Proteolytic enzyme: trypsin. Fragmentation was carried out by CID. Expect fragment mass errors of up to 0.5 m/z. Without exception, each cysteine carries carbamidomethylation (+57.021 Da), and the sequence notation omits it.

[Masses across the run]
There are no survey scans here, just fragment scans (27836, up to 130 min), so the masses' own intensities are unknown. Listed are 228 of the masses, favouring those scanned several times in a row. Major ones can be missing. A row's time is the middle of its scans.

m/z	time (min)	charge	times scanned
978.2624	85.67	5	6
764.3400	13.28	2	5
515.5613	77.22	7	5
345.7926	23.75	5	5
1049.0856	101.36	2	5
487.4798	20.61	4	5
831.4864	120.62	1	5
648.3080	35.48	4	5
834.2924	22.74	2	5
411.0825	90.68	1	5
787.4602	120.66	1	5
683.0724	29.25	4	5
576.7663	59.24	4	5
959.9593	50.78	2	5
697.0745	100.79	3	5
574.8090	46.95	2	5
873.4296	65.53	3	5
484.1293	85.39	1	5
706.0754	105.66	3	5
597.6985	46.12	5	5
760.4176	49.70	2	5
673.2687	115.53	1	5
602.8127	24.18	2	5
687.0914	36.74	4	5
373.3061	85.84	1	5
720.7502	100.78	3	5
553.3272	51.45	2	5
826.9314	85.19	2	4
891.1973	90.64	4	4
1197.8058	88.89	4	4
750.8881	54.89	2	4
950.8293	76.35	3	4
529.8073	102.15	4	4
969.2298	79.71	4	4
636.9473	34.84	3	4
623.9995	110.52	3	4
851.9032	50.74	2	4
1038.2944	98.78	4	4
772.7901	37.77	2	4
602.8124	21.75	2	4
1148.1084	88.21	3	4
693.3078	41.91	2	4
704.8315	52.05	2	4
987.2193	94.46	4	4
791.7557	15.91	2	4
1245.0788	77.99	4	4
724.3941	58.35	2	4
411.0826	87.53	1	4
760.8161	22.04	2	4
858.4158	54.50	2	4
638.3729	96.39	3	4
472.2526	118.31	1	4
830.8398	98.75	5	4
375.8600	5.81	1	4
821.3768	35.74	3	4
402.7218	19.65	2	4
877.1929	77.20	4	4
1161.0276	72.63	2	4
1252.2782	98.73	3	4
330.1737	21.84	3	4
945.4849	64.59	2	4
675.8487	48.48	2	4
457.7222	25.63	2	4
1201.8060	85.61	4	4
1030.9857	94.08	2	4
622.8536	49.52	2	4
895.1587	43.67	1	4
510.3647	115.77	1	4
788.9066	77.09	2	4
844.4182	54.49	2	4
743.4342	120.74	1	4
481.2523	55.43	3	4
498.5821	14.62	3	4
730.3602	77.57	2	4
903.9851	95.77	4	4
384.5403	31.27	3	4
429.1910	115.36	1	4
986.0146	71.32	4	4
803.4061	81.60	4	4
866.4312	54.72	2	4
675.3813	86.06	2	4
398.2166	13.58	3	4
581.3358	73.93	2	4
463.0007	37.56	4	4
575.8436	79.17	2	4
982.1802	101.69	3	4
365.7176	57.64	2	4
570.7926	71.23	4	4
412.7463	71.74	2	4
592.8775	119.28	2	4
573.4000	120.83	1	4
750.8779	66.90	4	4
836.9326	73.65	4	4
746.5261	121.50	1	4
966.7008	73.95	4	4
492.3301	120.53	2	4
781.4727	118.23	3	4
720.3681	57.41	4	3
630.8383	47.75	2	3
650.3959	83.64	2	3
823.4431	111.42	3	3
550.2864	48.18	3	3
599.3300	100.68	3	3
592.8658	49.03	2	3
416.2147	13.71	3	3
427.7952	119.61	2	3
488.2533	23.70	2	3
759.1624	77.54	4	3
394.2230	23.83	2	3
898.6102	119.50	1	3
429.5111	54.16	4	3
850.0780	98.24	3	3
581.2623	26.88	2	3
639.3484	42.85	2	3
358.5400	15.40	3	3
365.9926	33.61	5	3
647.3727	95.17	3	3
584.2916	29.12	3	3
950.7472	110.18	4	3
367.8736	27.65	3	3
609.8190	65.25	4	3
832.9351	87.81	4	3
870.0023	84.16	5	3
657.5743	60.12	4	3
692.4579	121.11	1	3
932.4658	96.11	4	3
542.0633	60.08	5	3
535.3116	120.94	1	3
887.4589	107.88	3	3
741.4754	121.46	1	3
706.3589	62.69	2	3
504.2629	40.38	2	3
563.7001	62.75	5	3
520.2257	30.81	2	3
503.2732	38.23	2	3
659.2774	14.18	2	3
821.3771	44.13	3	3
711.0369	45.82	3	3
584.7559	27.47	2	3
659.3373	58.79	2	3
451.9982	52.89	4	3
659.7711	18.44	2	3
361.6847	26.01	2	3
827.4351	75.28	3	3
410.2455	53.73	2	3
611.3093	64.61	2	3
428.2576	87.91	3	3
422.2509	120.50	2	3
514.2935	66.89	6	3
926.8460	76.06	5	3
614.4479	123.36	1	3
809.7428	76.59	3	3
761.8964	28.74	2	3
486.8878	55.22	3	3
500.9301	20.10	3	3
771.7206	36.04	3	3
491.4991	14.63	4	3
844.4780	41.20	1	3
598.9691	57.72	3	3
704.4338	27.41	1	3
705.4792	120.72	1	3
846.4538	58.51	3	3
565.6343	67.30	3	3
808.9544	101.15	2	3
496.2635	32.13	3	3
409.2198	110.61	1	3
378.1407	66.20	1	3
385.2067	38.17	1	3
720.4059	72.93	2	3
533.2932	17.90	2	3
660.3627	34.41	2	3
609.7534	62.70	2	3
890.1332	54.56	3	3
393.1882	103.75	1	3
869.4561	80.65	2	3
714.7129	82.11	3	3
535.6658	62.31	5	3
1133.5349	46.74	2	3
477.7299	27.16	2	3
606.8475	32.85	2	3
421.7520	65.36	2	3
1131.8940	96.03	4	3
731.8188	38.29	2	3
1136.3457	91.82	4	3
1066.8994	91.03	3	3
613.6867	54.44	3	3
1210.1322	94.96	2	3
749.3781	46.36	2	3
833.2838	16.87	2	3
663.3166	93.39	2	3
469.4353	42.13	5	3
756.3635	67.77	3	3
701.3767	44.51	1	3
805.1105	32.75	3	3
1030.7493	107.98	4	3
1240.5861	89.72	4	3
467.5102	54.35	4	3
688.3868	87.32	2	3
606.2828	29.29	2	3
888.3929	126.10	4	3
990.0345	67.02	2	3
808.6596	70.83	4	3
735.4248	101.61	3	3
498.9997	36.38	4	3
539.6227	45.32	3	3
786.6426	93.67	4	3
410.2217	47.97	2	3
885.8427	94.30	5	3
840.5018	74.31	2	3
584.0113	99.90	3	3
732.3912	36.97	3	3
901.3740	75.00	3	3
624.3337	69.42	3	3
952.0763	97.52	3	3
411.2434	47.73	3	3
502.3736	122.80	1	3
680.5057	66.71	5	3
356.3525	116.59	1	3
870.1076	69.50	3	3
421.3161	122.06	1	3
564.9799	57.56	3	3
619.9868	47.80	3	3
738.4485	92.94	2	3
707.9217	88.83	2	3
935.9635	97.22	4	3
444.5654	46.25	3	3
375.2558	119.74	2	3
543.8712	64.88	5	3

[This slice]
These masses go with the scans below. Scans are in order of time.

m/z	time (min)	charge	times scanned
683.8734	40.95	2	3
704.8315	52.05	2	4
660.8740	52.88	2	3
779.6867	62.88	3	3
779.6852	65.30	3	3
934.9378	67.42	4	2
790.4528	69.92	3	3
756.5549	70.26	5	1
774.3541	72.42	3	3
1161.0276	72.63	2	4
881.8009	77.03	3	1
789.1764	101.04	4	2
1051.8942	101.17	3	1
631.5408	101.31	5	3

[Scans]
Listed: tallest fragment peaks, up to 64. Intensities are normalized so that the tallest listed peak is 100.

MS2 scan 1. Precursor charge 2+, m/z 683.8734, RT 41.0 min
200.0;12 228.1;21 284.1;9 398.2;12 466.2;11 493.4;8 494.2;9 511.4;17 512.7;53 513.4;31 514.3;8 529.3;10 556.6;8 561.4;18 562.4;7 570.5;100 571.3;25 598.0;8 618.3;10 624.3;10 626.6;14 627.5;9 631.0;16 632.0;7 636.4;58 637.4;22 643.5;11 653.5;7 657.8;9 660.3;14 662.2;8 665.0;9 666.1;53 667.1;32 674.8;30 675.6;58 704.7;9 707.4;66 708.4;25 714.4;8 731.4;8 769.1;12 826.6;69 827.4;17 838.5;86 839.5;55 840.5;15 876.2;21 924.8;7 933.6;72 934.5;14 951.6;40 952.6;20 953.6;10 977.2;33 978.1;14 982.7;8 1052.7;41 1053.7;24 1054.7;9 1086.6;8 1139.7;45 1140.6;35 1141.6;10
Fragment ions: {"y5": 636.4, "y6 +A": 707.4, "y7 +M": 838.5, "y8 +L": 951.6, "y9 +T": 1052.7, "y10 +S": 1139.7, "y10^2": 570.5, "b2 +NL": 228.1, "b5 +STL": 529.3, "b6 +M": 660.3, "b7 +A": 731.4, "b4-H2O": 398.2, "b5-H2O": 511.4, "b7-NH3": 714.4, "precursor-H2O^2": 674.8, "y5 isotope": 637.4, "y6 isotope": 708.4, "y7 isotope": 839.5, "y8 isotope": 952.6, "y9 isotope": 1053.7, "y10 isotope": 1140.6}
Call: NLSTLMAPTYKK
ID confidence: very high
Alternative assignments: none found

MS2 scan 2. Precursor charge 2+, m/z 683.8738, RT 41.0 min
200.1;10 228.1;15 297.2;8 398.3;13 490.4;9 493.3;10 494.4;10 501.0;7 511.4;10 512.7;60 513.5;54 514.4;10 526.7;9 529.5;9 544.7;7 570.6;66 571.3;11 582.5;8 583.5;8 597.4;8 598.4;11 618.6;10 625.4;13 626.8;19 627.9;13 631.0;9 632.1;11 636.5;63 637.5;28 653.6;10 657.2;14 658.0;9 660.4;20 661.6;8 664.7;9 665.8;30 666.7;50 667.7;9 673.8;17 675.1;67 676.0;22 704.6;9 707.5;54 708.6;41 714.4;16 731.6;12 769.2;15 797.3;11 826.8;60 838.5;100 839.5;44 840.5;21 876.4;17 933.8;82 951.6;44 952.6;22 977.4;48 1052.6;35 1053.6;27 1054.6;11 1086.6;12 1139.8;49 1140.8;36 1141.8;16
Same precursor as scan 1 and at about the same time. Recurring here: scan 1's b6, y5, y6, y7, y8, y9, y10 and y10^2.
Fragment ions: {"y5": 636.5, "y6 +A": 707.5, "y7 +M": 838.5, "y8 +L": 951.6, "y9 +T": 1052.6, "y10 +S": 1139.8, "y10^2": 570.6, "y11^2 +L": 626.8, "b2 +NL": 228.1, "b5 +STL": 529.5, "b6 +M": 660.4, "b3-H2O": 297.2, "b4-H2O": 398.3, "b5-H2O": 511.4, "b7-NH3": 714.4, "precursor-H2O^2": 675.1, "y5 isotope": 637.5, "y7 isotope": 839.5, "y8 isotope": 952.6, "y9 isotope": 1053.6, "y10 isotope": 1140.8}
Call: NLSTLMAPTYKK
ID confidence: very high
Alternative assignments: none found

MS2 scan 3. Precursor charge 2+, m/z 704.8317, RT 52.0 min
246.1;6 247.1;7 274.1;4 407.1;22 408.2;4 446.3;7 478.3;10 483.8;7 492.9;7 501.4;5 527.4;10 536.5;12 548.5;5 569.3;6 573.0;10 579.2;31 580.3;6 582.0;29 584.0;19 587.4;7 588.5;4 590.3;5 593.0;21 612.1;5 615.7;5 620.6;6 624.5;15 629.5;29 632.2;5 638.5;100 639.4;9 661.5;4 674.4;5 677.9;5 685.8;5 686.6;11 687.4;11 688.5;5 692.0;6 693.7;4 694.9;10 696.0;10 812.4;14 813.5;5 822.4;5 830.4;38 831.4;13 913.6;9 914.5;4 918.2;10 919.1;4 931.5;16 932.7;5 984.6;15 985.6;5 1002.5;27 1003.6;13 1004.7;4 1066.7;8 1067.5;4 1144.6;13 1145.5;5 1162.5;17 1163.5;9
Fragment ions: {"y2 +LD": 247.1, "y3 +C": 407.1, "y4 +A": 478.3, "y5 +T": 579.2, "y8 +SGV": 822.4, "b5": 587.4, "b6 +S": 674.4, "b8 +GV": 830.4, "b9 +T": 931.5, "b10 +A": 1002.5, "b11 +C": 1162.5, "b11^2": 582.0, "b12^2 +L": 638.5, "b5-H2O": 569.3, "b8-H2O": 812.4, "b11-H2O": 1144.6, "precursor-H2O^2": 696.0, "y3 isotope": 408.2, "y5 isotope": 580.3, "b8 isotope": 831.4, "b9 isotope": 932.7, "b10 isotope": 1003.6, "b11 isotope": 1163.5}
Call: EGRPFSGVTACLD
ID confidence: very high
Alternative assignments: none found

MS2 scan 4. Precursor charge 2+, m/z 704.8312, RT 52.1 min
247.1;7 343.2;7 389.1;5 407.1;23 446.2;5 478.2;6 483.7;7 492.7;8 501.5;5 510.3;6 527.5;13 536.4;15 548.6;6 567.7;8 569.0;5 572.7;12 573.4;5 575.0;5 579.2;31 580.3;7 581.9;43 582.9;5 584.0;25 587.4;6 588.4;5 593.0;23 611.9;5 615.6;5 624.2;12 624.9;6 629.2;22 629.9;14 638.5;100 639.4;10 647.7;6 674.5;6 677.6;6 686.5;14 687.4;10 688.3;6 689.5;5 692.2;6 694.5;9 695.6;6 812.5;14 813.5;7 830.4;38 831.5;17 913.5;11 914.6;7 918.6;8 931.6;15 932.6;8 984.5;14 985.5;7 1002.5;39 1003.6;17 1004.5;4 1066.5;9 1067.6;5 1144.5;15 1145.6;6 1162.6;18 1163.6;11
The same precursor as scan 3 and at about the same time. Recurring here: that scan's b10, b11, b11^2, b12^2, y2, y3, y4 and y5.
Fragment ions: {"y2 +LD": 247.1, "y3 +C": 407.1, "y4 +A": 478.2, "y5 +T": 579.2, "y10": 1066.5, "y11^2 +R": 611.9, "b3 +EGR": 343.2, "b5 +PF": 587.4, "b8 +SGV": 830.4, "b9 +T": 931.6, "b10 +A": 1002.5, "b11 +C": 1162.6, "b11^2": 581.9, "b12^2 +L": 638.5, "y3-H2O": 389.1, "b9-H2O": 913.5, "b10-H2O": 984.5, "b11-H2O": 1144.5, "y5 isotope": 580.3, "b8 isotope": 831.5, "b9-H2O isotope": 914.6, "b9 isotope": 932.6, "b10 isotope": 1003.6, "y10 isotope": 1067.6, "b11 isotope": 1163.6}
Call: EGRPFSGVTACLD
ID confidence: very high
Alternative assignments: none found

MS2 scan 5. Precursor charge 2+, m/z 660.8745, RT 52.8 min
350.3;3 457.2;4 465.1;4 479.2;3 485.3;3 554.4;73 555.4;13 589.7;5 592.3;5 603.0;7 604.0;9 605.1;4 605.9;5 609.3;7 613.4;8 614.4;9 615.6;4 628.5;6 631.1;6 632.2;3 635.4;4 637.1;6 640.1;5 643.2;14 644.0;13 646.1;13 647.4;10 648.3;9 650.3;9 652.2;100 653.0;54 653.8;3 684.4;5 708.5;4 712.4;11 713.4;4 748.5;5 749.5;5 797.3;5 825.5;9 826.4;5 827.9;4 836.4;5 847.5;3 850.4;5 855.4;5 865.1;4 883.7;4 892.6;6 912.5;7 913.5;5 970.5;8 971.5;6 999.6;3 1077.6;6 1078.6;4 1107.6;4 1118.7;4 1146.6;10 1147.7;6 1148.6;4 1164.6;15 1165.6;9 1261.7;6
Fragment ions: {"y5": 609.3, "y6 +V": 708.5, "y7 +Q": 836.4, "y10 +GAI": 1077.6, "y11 +S": 1164.6, "b5": 485.3, "b6 +Q": 613.4, "b7 +V": 712.4, "b8 +L": 825.5, "b9 +S": 912.5, "b10 +S": 999.6, "b11 +F": 1146.6, "y4-NH3": 479.2, "y5-NH3": 592.3, "a7": 684.4, "precursor-H2O^2": 652.2, "b7 isotope": 713.4, "b8 isotope": 826.4, "b9 isotope": 913.5, "y10 isotope": 1078.6, "b11 isotope": 1147.7, "y11 isotope": 1165.6}
Call: RSGAIQVLSSFR
ID confidence: very high
Alternative assignments: none found

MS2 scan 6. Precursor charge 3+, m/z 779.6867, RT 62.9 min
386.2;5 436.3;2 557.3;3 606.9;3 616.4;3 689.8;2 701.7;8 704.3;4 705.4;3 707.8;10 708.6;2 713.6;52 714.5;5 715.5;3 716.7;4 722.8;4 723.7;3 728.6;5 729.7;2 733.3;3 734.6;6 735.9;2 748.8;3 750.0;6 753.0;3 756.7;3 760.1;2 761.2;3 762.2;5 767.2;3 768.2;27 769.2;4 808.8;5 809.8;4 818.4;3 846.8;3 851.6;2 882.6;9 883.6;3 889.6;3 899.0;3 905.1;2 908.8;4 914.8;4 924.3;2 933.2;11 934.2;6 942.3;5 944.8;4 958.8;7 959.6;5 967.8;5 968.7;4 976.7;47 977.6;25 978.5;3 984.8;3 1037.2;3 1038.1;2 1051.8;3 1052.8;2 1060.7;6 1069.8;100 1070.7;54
Fragment ions: {"y14^2": 882.6, "y15^2 +T": 933.2, "y16^2 +S": 976.7, "y17^2 +W": 1069.8, "y17^3": 713.6, "b3 +AQW": 386.2, "y17-H2O^3 or y17-NH3^3": 707.8}
Call: AQWSTM(ox)CMLVELHTQSQDR
ID confidence: high
Alternative assignments: AQWSTMCM(ox)LVELHTQSQDR - very low

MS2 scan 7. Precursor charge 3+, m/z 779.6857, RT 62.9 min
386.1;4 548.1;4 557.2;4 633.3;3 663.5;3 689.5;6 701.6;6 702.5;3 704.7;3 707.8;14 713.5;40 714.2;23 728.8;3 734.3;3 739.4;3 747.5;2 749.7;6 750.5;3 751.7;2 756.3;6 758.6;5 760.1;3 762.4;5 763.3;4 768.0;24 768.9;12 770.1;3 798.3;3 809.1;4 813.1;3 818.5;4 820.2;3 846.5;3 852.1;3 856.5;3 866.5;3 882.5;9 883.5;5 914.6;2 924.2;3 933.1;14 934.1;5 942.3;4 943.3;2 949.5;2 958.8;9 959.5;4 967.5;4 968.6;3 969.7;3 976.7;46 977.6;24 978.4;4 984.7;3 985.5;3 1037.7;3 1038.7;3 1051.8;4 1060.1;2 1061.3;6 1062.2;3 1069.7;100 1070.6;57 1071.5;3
Same precursor as scan 6 and at about the same time. Shared peaks include scan 6's b3, y14^2, y15^2, y16^2, y17^2 and y17^3.
Fragment ions: {"y5": 633.3, "y6 +T": 734.3, "y14^2": 882.5, "y15^2 +T": 933.1, "y16^2 +S": 976.7, "y17^2 +W": 1069.7, "y17^3": 713.5, "b3 +AQW": 386.1}
Call: AQWSTM(ox)CMLVELHTQSQDR
ID confidence: high
Alternative assignments: AQWSTMCM(ox)LVELHTQSQDR - very low

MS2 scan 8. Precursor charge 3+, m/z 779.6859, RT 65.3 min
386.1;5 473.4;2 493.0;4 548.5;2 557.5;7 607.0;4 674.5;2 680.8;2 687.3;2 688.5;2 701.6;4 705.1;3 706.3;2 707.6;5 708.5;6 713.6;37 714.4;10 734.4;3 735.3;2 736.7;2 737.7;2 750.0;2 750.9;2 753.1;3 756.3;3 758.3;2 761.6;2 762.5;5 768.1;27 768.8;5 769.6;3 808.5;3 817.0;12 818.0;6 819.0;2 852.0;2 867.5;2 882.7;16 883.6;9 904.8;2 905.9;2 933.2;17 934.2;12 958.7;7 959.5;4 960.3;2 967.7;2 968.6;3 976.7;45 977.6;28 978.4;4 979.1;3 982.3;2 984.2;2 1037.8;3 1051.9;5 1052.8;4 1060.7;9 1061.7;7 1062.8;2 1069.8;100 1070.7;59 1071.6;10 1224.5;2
The same precursor as scan 7, but 2 min later. A modification may sit on another residue here, which would move the fragments between the two sites. The peaks in common include scan 7's b3, y6, y14^2, y15^2, y16^2, y17^2 and y17^3.
Fragment ions: {"y6": 734.4, "y9^2 +ELH": 557.5, "y10^2 +V": 607.0, "y13^2 +CM(ox)L": 817.0, "y14^2 +M": 882.7, "y15^2 +T": 933.2, "y16^2 +S": 976.7, "y17^2 +W": 1069.8, "y17^3": 713.6, "b3 +AQW": 386.1, "b4 +S": 473.4, "b10": 1224.5, "y17-H2O^2": 1060.7}
Call: AQWSTMCM(ox)LVELHTQSQDR
ID confidence: very high
Alternative assignments: none found

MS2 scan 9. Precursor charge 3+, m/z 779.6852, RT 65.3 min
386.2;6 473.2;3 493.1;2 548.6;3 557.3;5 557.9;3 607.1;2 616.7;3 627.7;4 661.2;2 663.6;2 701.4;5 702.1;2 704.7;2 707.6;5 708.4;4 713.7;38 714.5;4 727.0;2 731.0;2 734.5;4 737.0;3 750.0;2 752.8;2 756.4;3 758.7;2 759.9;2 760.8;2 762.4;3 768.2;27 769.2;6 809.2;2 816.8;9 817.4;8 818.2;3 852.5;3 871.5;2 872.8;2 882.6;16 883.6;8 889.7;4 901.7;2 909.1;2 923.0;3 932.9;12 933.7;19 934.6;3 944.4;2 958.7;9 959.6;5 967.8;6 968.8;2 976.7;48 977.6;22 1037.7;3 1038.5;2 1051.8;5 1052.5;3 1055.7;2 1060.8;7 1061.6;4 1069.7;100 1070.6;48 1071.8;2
Same precursor as scan 7, but 2 min later. A modification may sit on another residue here, which would move the fragments between the two sites. Recurring here: that scan's b3, y14^2, y15^2, y16^2, y17^2 and y17^3.
Fragment ions: {"y12^2": 737.0, "y13^2 +C": 816.8, "y14^2 +M": 882.6, "y15^2 +T": 932.9, "y16^2 +S": 976.7, "y17^2 +W": 1069.7, "y17^3": 713.7, "b3 +AQW": 386.2, "b4 +S": 473.2}
Call: AQWSTMCM(ox)LVELHTQSQDR
ID confidence: high
Alternative assignments: AQWSTM(ox)CMLVELHTQSQDR - very low

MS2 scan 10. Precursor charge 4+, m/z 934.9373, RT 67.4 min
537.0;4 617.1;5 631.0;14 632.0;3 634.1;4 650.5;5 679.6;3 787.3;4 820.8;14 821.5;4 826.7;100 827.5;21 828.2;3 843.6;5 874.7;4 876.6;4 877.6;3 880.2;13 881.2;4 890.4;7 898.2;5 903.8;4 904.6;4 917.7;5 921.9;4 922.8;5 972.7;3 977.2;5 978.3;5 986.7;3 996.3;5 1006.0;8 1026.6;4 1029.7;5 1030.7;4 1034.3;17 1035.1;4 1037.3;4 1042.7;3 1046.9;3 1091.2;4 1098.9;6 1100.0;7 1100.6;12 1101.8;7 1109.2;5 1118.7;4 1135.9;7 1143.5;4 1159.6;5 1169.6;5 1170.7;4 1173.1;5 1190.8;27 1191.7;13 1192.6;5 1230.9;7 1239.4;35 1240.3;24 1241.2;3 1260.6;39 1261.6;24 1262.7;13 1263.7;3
Fragment ions: {"y17^2": 1034.3, "y20^2 +PSE": 1190.8, "y21^2 +P": 1239.4, "y21^3": 826.7, "y22^3 +C": 880.2, "b8": 843.6, "b10 +WA": 1100.6, "b11 +C": 1260.6, "b11^2": 631.0, "y21-H2O^3 or y21-NH3^3": 820.8, "b10 isotope": 1101.8, "b11 isotope": 1261.6}
Call: LGYTTGHIWACPPSEGDDYIFHCHPPDQKIPK
ID confidence: high
Alternative assignments: none found

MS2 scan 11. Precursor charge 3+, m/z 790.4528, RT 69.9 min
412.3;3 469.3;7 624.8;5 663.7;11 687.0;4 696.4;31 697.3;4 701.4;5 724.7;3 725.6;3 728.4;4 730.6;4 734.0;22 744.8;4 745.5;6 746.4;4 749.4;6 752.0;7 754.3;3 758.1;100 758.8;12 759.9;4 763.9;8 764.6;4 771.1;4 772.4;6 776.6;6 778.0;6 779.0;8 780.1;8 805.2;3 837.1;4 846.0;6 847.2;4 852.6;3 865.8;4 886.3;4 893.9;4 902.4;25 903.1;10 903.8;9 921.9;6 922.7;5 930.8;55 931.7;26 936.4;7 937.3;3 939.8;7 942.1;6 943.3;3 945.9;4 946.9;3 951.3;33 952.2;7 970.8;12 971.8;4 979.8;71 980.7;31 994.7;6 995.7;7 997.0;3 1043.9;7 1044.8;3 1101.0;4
Fragment ions: {"y16^2": 846.0, "y18^2 +PL": 951.3, "y19^2 +G": 979.8, "y21^3 +IK": 734.0, "b4": 412.3, "b5 +G": 469.3, "y19-H3PO4^2": 930.8, "y20-H3PO4^3": 663.7, "y13^2 or y20^3": 696.4, "y17^2 or y18-H3PO4^2": 902.4, "y19-H2O^2 or y19-NH3^2": 970.8, "precursor-H3PO4^3": 758.1}
Call: VAIKGPLTTPVGGGIRS(ph)LNVALR
ID confidence: moderate
Alternative assignments: none found

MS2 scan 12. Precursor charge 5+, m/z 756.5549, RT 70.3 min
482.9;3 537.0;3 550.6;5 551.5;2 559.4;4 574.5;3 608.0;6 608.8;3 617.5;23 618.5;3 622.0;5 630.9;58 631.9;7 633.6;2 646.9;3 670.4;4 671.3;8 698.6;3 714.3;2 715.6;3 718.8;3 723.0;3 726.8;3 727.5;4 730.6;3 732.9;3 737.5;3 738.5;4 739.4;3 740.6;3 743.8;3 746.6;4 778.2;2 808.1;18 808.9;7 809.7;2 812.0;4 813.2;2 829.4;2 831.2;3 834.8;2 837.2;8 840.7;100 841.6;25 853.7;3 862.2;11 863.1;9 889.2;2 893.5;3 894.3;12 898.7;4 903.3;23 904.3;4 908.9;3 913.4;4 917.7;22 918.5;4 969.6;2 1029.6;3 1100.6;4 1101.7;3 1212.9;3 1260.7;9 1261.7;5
Against scan 10, the neutral mass is about 42.02 Da heavier. Shared peaks include that scan's b10 and b11^2. Moved by the same mass, divided by the ion's charge: scan 10's y21^3 to 840.7.
Fragment ions: {"y20^3": 808.1, "y21^3 +P": 840.7, "y23^3 +AC": 917.7, "b9": 1029.6, "b10 +A": 1100.6, "b11^2 +C": 630.9}
Call: LGYTTGHIWACPPSEGDDYIFHCHPPDQK(ac)IPK
ID confidence: moderate
Alternative assignments: LGYTTGHIWACPPSEGDDYIFHCHPPDQKIPK(ac) - very low

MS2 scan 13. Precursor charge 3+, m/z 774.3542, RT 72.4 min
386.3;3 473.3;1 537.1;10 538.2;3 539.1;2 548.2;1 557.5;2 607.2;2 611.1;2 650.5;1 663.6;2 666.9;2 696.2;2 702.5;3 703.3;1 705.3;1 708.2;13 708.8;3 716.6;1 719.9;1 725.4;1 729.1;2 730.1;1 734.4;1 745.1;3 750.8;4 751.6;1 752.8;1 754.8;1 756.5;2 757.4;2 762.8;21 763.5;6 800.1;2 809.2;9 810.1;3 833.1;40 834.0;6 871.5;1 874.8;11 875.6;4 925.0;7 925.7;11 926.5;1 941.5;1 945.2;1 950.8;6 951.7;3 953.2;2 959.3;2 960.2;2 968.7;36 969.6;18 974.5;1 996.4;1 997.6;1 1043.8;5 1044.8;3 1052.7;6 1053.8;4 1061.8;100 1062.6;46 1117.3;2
Against scan 9, this peptide measures about 15.99 Da lighter. Shared peaks include that scan's b3. Shifted by that mass, divided by the ion's charge: that scan's y12^2 to 729.1, y13^2 to 809.2, y14^2 to 874.8, y15^2 to 925.0, y16^2 to 968.7.
Fragment ions: {"y9^2": 557.5, "y12^2 +MLV": 729.1, "y13^2 +C": 809.2, "y14^2 +M": 874.8, "y15^2 +T": 925.0, "y16^2 +S": 968.7, "y17^2 +W": 1061.8, "y17^3": 708.2, "b3 +AQW": 386.3}
Call: AQWSTMCMLVELHTQSQDR
ID confidence: very high
Alternative assignments: none found

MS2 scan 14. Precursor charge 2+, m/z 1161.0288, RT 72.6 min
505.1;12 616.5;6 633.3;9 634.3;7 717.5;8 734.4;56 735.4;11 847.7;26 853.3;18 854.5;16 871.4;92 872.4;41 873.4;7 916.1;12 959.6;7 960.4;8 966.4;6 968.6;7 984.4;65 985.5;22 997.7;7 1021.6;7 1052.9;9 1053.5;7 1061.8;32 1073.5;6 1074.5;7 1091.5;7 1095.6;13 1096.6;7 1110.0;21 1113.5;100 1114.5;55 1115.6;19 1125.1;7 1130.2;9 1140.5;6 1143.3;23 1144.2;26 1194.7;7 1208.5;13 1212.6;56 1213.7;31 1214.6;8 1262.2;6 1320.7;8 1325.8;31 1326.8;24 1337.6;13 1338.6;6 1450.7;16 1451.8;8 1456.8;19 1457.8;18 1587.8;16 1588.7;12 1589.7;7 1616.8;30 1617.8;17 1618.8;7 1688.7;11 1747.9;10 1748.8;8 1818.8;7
Against scan 7, the neutral mass is about 15.99 Da lighter. The peaks in common include scan 7's y5 and y6. Shifted by that mass, divided by the ion's charge: that scan's y17^2 to 1061.8.
Fragment ions: {"y4": 505.1, "y5 +Q": 633.3, "y6 +T": 734.4, "y7 +H": 871.4, "y8 +L": 984.4, "y9 +E": 1113.5, "y10 +V": 1212.6, "y11 +L": 1325.8, "y12 +M": 1456.8, "y13 +C": 1616.8, "y14 +M": 1747.9, "y17^2 +WST": 1061.8, "b10": 1208.5, "b11 +E": 1337.6, "b12 +L": 1450.7, "b13 +H": 1587.8, "b14 +T": 1688.7, "y7-H2O": 853.3, "y8-H2O": 966.4, "y9-H2O": 1095.6, "y10-H2O": 1194.7, "y15-H2O^2": 916.1, "y16-H2O^2": 959.6, "b9-H2O": 1091.5, "b11-NH3": 1320.7, "y6 isotope": 735.4, "y7 isotope": 872.4, "y8 isotope": 985.5, "y9 isotope": 1114.5, "y10 isotope": 1213.7, "y11 isotope": 1326.8, "b11 isotope": 1338.6, "b12 isotope": 1451.8, "y12 isotope": 1457.8, "b13 isotope": 1588.7, "y13 isotope": 1617.8, "y14 isotope": 1748.8}
Call: AQWSTMCMLVELHTQSQDR
ID confidence: very high
Alternative assignments: none found

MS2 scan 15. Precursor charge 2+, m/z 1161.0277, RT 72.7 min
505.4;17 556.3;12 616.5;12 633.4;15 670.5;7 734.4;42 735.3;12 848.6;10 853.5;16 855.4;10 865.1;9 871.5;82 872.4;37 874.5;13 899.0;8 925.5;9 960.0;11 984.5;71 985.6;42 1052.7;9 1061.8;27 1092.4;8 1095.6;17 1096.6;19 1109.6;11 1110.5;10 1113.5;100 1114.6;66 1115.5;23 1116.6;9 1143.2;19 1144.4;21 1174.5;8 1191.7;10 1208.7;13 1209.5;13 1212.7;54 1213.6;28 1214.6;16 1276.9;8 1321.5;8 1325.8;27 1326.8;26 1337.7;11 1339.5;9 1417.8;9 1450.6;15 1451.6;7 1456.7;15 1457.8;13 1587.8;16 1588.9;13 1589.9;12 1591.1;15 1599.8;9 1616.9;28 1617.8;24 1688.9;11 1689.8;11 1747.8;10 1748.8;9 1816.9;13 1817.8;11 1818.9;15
The same precursor as scan 14 and at about the same time. Shared peaks include that scan's y8, y9, y10, y11, y12, y13, y14 and y17^2.
Fragment ions: {"y4": 505.4, "y5 +Q": 633.4, "y6 +T": 734.4, "y7 +H": 871.5, "y8 +L": 984.5, "y9 +E": 1113.5, "y10 +V": 1212.7, "y11 +L": 1325.8, "y12 +M": 1456.7, "y13 +C": 1616.9, "y14 +M": 1747.8, "y14^2": 874.5, "y17^2 +WST": 1061.8, "b9": 1109.6, "b10 +V": 1208.7, "b11 +E": 1337.7, "b12 +L": 1450.6, "b13 +H": 1587.8, "b14 +T": 1688.9, "b15 +Q": 1816.9, "y7-H2O": 853.5, "y9-H2O": 1095.6, "y9-NH3": 1096.6, "y13-NH3": 1599.8, "b5-H2O": 556.3, "b9-NH3": 1092.4, "b10-NH3": 1191.7, "y6 isotope": 735.3, "y7 isotope": 872.4, "y8 isotope": 985.6, "b9 isotope": 1110.5, "y9 isotope": 1114.6, "y10 isotope": 1213.6, "y11 isotope": 1326.8, "b12 isotope": 1451.6, "y12 isotope": 1457.8, "b13 isotope": 1588.9, "y13 isotope": 1617.8, "b14 isotope": 1689.8, "y14 isotope": 1748.8, "b15 isotope": 1817.8}
Call: AQWSTMCMLVELHTQSQDR
ID confidence: very high
Alternative assignments: none found

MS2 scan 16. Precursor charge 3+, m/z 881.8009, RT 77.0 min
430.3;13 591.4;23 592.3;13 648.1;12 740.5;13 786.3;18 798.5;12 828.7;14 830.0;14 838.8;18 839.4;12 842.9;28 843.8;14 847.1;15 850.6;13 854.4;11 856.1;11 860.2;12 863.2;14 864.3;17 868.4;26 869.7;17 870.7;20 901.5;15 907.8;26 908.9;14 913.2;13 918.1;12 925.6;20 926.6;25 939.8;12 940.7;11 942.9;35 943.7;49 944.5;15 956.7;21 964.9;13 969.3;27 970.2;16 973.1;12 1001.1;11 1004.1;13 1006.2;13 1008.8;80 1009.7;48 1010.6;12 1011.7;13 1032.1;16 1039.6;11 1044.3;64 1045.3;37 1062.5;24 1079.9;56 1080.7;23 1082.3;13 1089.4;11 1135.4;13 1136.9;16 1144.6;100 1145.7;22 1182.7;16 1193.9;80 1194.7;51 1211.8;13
Fragment ions: {"y12^2": 648.1, "y15^2 +LNY": 842.9, "y16^2 +E": 907.8, "y17^2 +A": 942.9, "y18^2 +M": 1008.8, "y19^2 +A": 1044.3, "y20^2 +A": 1079.9, "y22^2 +VE": 1193.9}
Call: EKVEAAMAELNYIPNRVAQQLAGK
ID confidence: very high
Alternative assignments: none found

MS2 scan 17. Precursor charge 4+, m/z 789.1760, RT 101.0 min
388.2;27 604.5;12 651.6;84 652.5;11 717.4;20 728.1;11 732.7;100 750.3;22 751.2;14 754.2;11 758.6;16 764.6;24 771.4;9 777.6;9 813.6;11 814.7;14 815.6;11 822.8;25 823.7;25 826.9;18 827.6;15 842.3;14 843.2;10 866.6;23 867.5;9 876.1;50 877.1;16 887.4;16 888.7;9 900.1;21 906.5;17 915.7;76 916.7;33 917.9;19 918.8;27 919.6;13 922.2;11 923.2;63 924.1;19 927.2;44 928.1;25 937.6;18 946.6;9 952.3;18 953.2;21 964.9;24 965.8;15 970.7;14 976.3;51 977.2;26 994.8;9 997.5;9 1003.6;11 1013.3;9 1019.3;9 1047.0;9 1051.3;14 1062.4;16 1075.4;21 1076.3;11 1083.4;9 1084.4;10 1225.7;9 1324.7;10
Fragment ions: {"y4": 388.2, "y6 +TD": 604.5, "y7 +L": 717.4, "y12^2": 651.6, "y14^2 +VD": 758.6, "y15^2 +E": 822.8, "y16^2 +K": 887.4, "y17^2 +G": 915.7, "y20^2 +GYV": 1075.4, "y24^3": 876.1, "y27^3 +ATK": 976.3, "b7": 777.6, "b8 +E": 906.5, "b10 +VG": 1062.4, "b11 +Y": 1225.7, "b12 +V": 1324.7, "b17^2": 927.2, "b18^2 +S": 970.7, "b25^3": 923.2}
Call: VEATKFTEVGYVGKEVDSIIRDLTDAAVK
ID confidence: very high
Alternative assignments: none found

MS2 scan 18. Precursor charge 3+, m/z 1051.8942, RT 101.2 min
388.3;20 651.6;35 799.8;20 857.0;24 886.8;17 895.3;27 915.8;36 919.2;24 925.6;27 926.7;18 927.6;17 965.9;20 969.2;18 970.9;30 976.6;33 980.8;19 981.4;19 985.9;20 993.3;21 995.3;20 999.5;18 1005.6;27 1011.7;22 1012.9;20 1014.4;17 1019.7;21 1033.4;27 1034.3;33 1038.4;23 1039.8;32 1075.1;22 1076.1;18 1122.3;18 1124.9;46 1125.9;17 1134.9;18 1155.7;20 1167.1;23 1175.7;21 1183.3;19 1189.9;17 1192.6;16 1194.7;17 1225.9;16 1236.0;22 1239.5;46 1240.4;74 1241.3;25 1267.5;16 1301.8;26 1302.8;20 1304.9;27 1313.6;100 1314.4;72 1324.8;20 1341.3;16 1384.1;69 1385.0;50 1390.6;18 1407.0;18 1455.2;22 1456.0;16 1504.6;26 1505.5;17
Same neutral mass as scan 17, at another charge and at about the same time. Recurring here: that scan's b12, y4, y12^2 and y17^2.
Fragment ions: {"y4": 388.3, "y12": 1301.8, "y12^2": 651.6, "y17^2": 915.8, "y21^2": 1124.9, "y23^2 +TE": 1239.5, "y24^2 +F": 1313.6, "b9": 1005.6, "b12 +GYV": 1324.8, "b25^2": 1384.1, "b28^2 +AAV": 1504.6, "y12 isotope": 1302.8}
Call: VEATKFTEVGYVGKEVDSIIRDLTDAAVK
ID confidence: high
Alternative assignments: none found

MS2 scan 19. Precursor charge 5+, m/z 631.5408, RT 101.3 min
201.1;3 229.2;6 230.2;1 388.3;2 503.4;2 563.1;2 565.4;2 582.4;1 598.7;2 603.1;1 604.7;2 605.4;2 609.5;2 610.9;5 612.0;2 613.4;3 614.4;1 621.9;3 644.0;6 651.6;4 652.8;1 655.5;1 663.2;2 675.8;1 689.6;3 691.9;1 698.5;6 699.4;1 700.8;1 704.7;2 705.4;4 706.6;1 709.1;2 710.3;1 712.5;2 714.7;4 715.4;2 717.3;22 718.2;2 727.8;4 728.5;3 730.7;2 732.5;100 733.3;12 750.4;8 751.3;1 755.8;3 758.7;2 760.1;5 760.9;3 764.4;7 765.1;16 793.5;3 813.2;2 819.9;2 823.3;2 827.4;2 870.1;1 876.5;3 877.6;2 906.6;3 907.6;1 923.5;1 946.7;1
Fragment ions: {"y7": 717.3, "y12^2": 651.6, "y13^2 +D": 709.1, "b11^2": 613.4, "y7 isotope": 718.2}
Call: VEATKFTEVGYVGKEVDSIIRDLTDAAVK
ID confidence: very high
Alternative assignments: none found

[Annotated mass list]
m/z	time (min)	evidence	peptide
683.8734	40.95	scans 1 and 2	NLSTLMAPTYKK
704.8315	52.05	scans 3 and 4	EGRPFSGVTACLD
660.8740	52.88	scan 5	RSGAIQVLSSFR
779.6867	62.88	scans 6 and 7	AQWSTM(ox)CMLVELHTQSQDR (site uncertain)
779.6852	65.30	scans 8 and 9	AQWSTMCM(ox)LVELHTQSQDR
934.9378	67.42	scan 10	LGYTTGHIWACPPSEGDDYIFHCHPPDQKIPK
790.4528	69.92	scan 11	VAIKGPLTTPVGGGIRS(ph)LNVALR (uncertain)
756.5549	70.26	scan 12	LGYTTGHIWACPPSEGDDYIFHCHPPDQK(ac)IPK (uncertain)
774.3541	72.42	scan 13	AQWSTMCMLVELHTQSQDR
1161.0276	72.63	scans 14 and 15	AQWSTMCMLVELHTQSQDR
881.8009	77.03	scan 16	EKVEAAMAELNYIPNRVAQQLAGK
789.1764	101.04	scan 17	VEATKFTEVGYVGKEVDSIIRDLTDAAVK
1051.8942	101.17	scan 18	VEATKFTEVGYVGKEVDSIIRDLTDAAVK
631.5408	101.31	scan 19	VEATKFTEVGYVGKEVDSIIRDLTDAAVK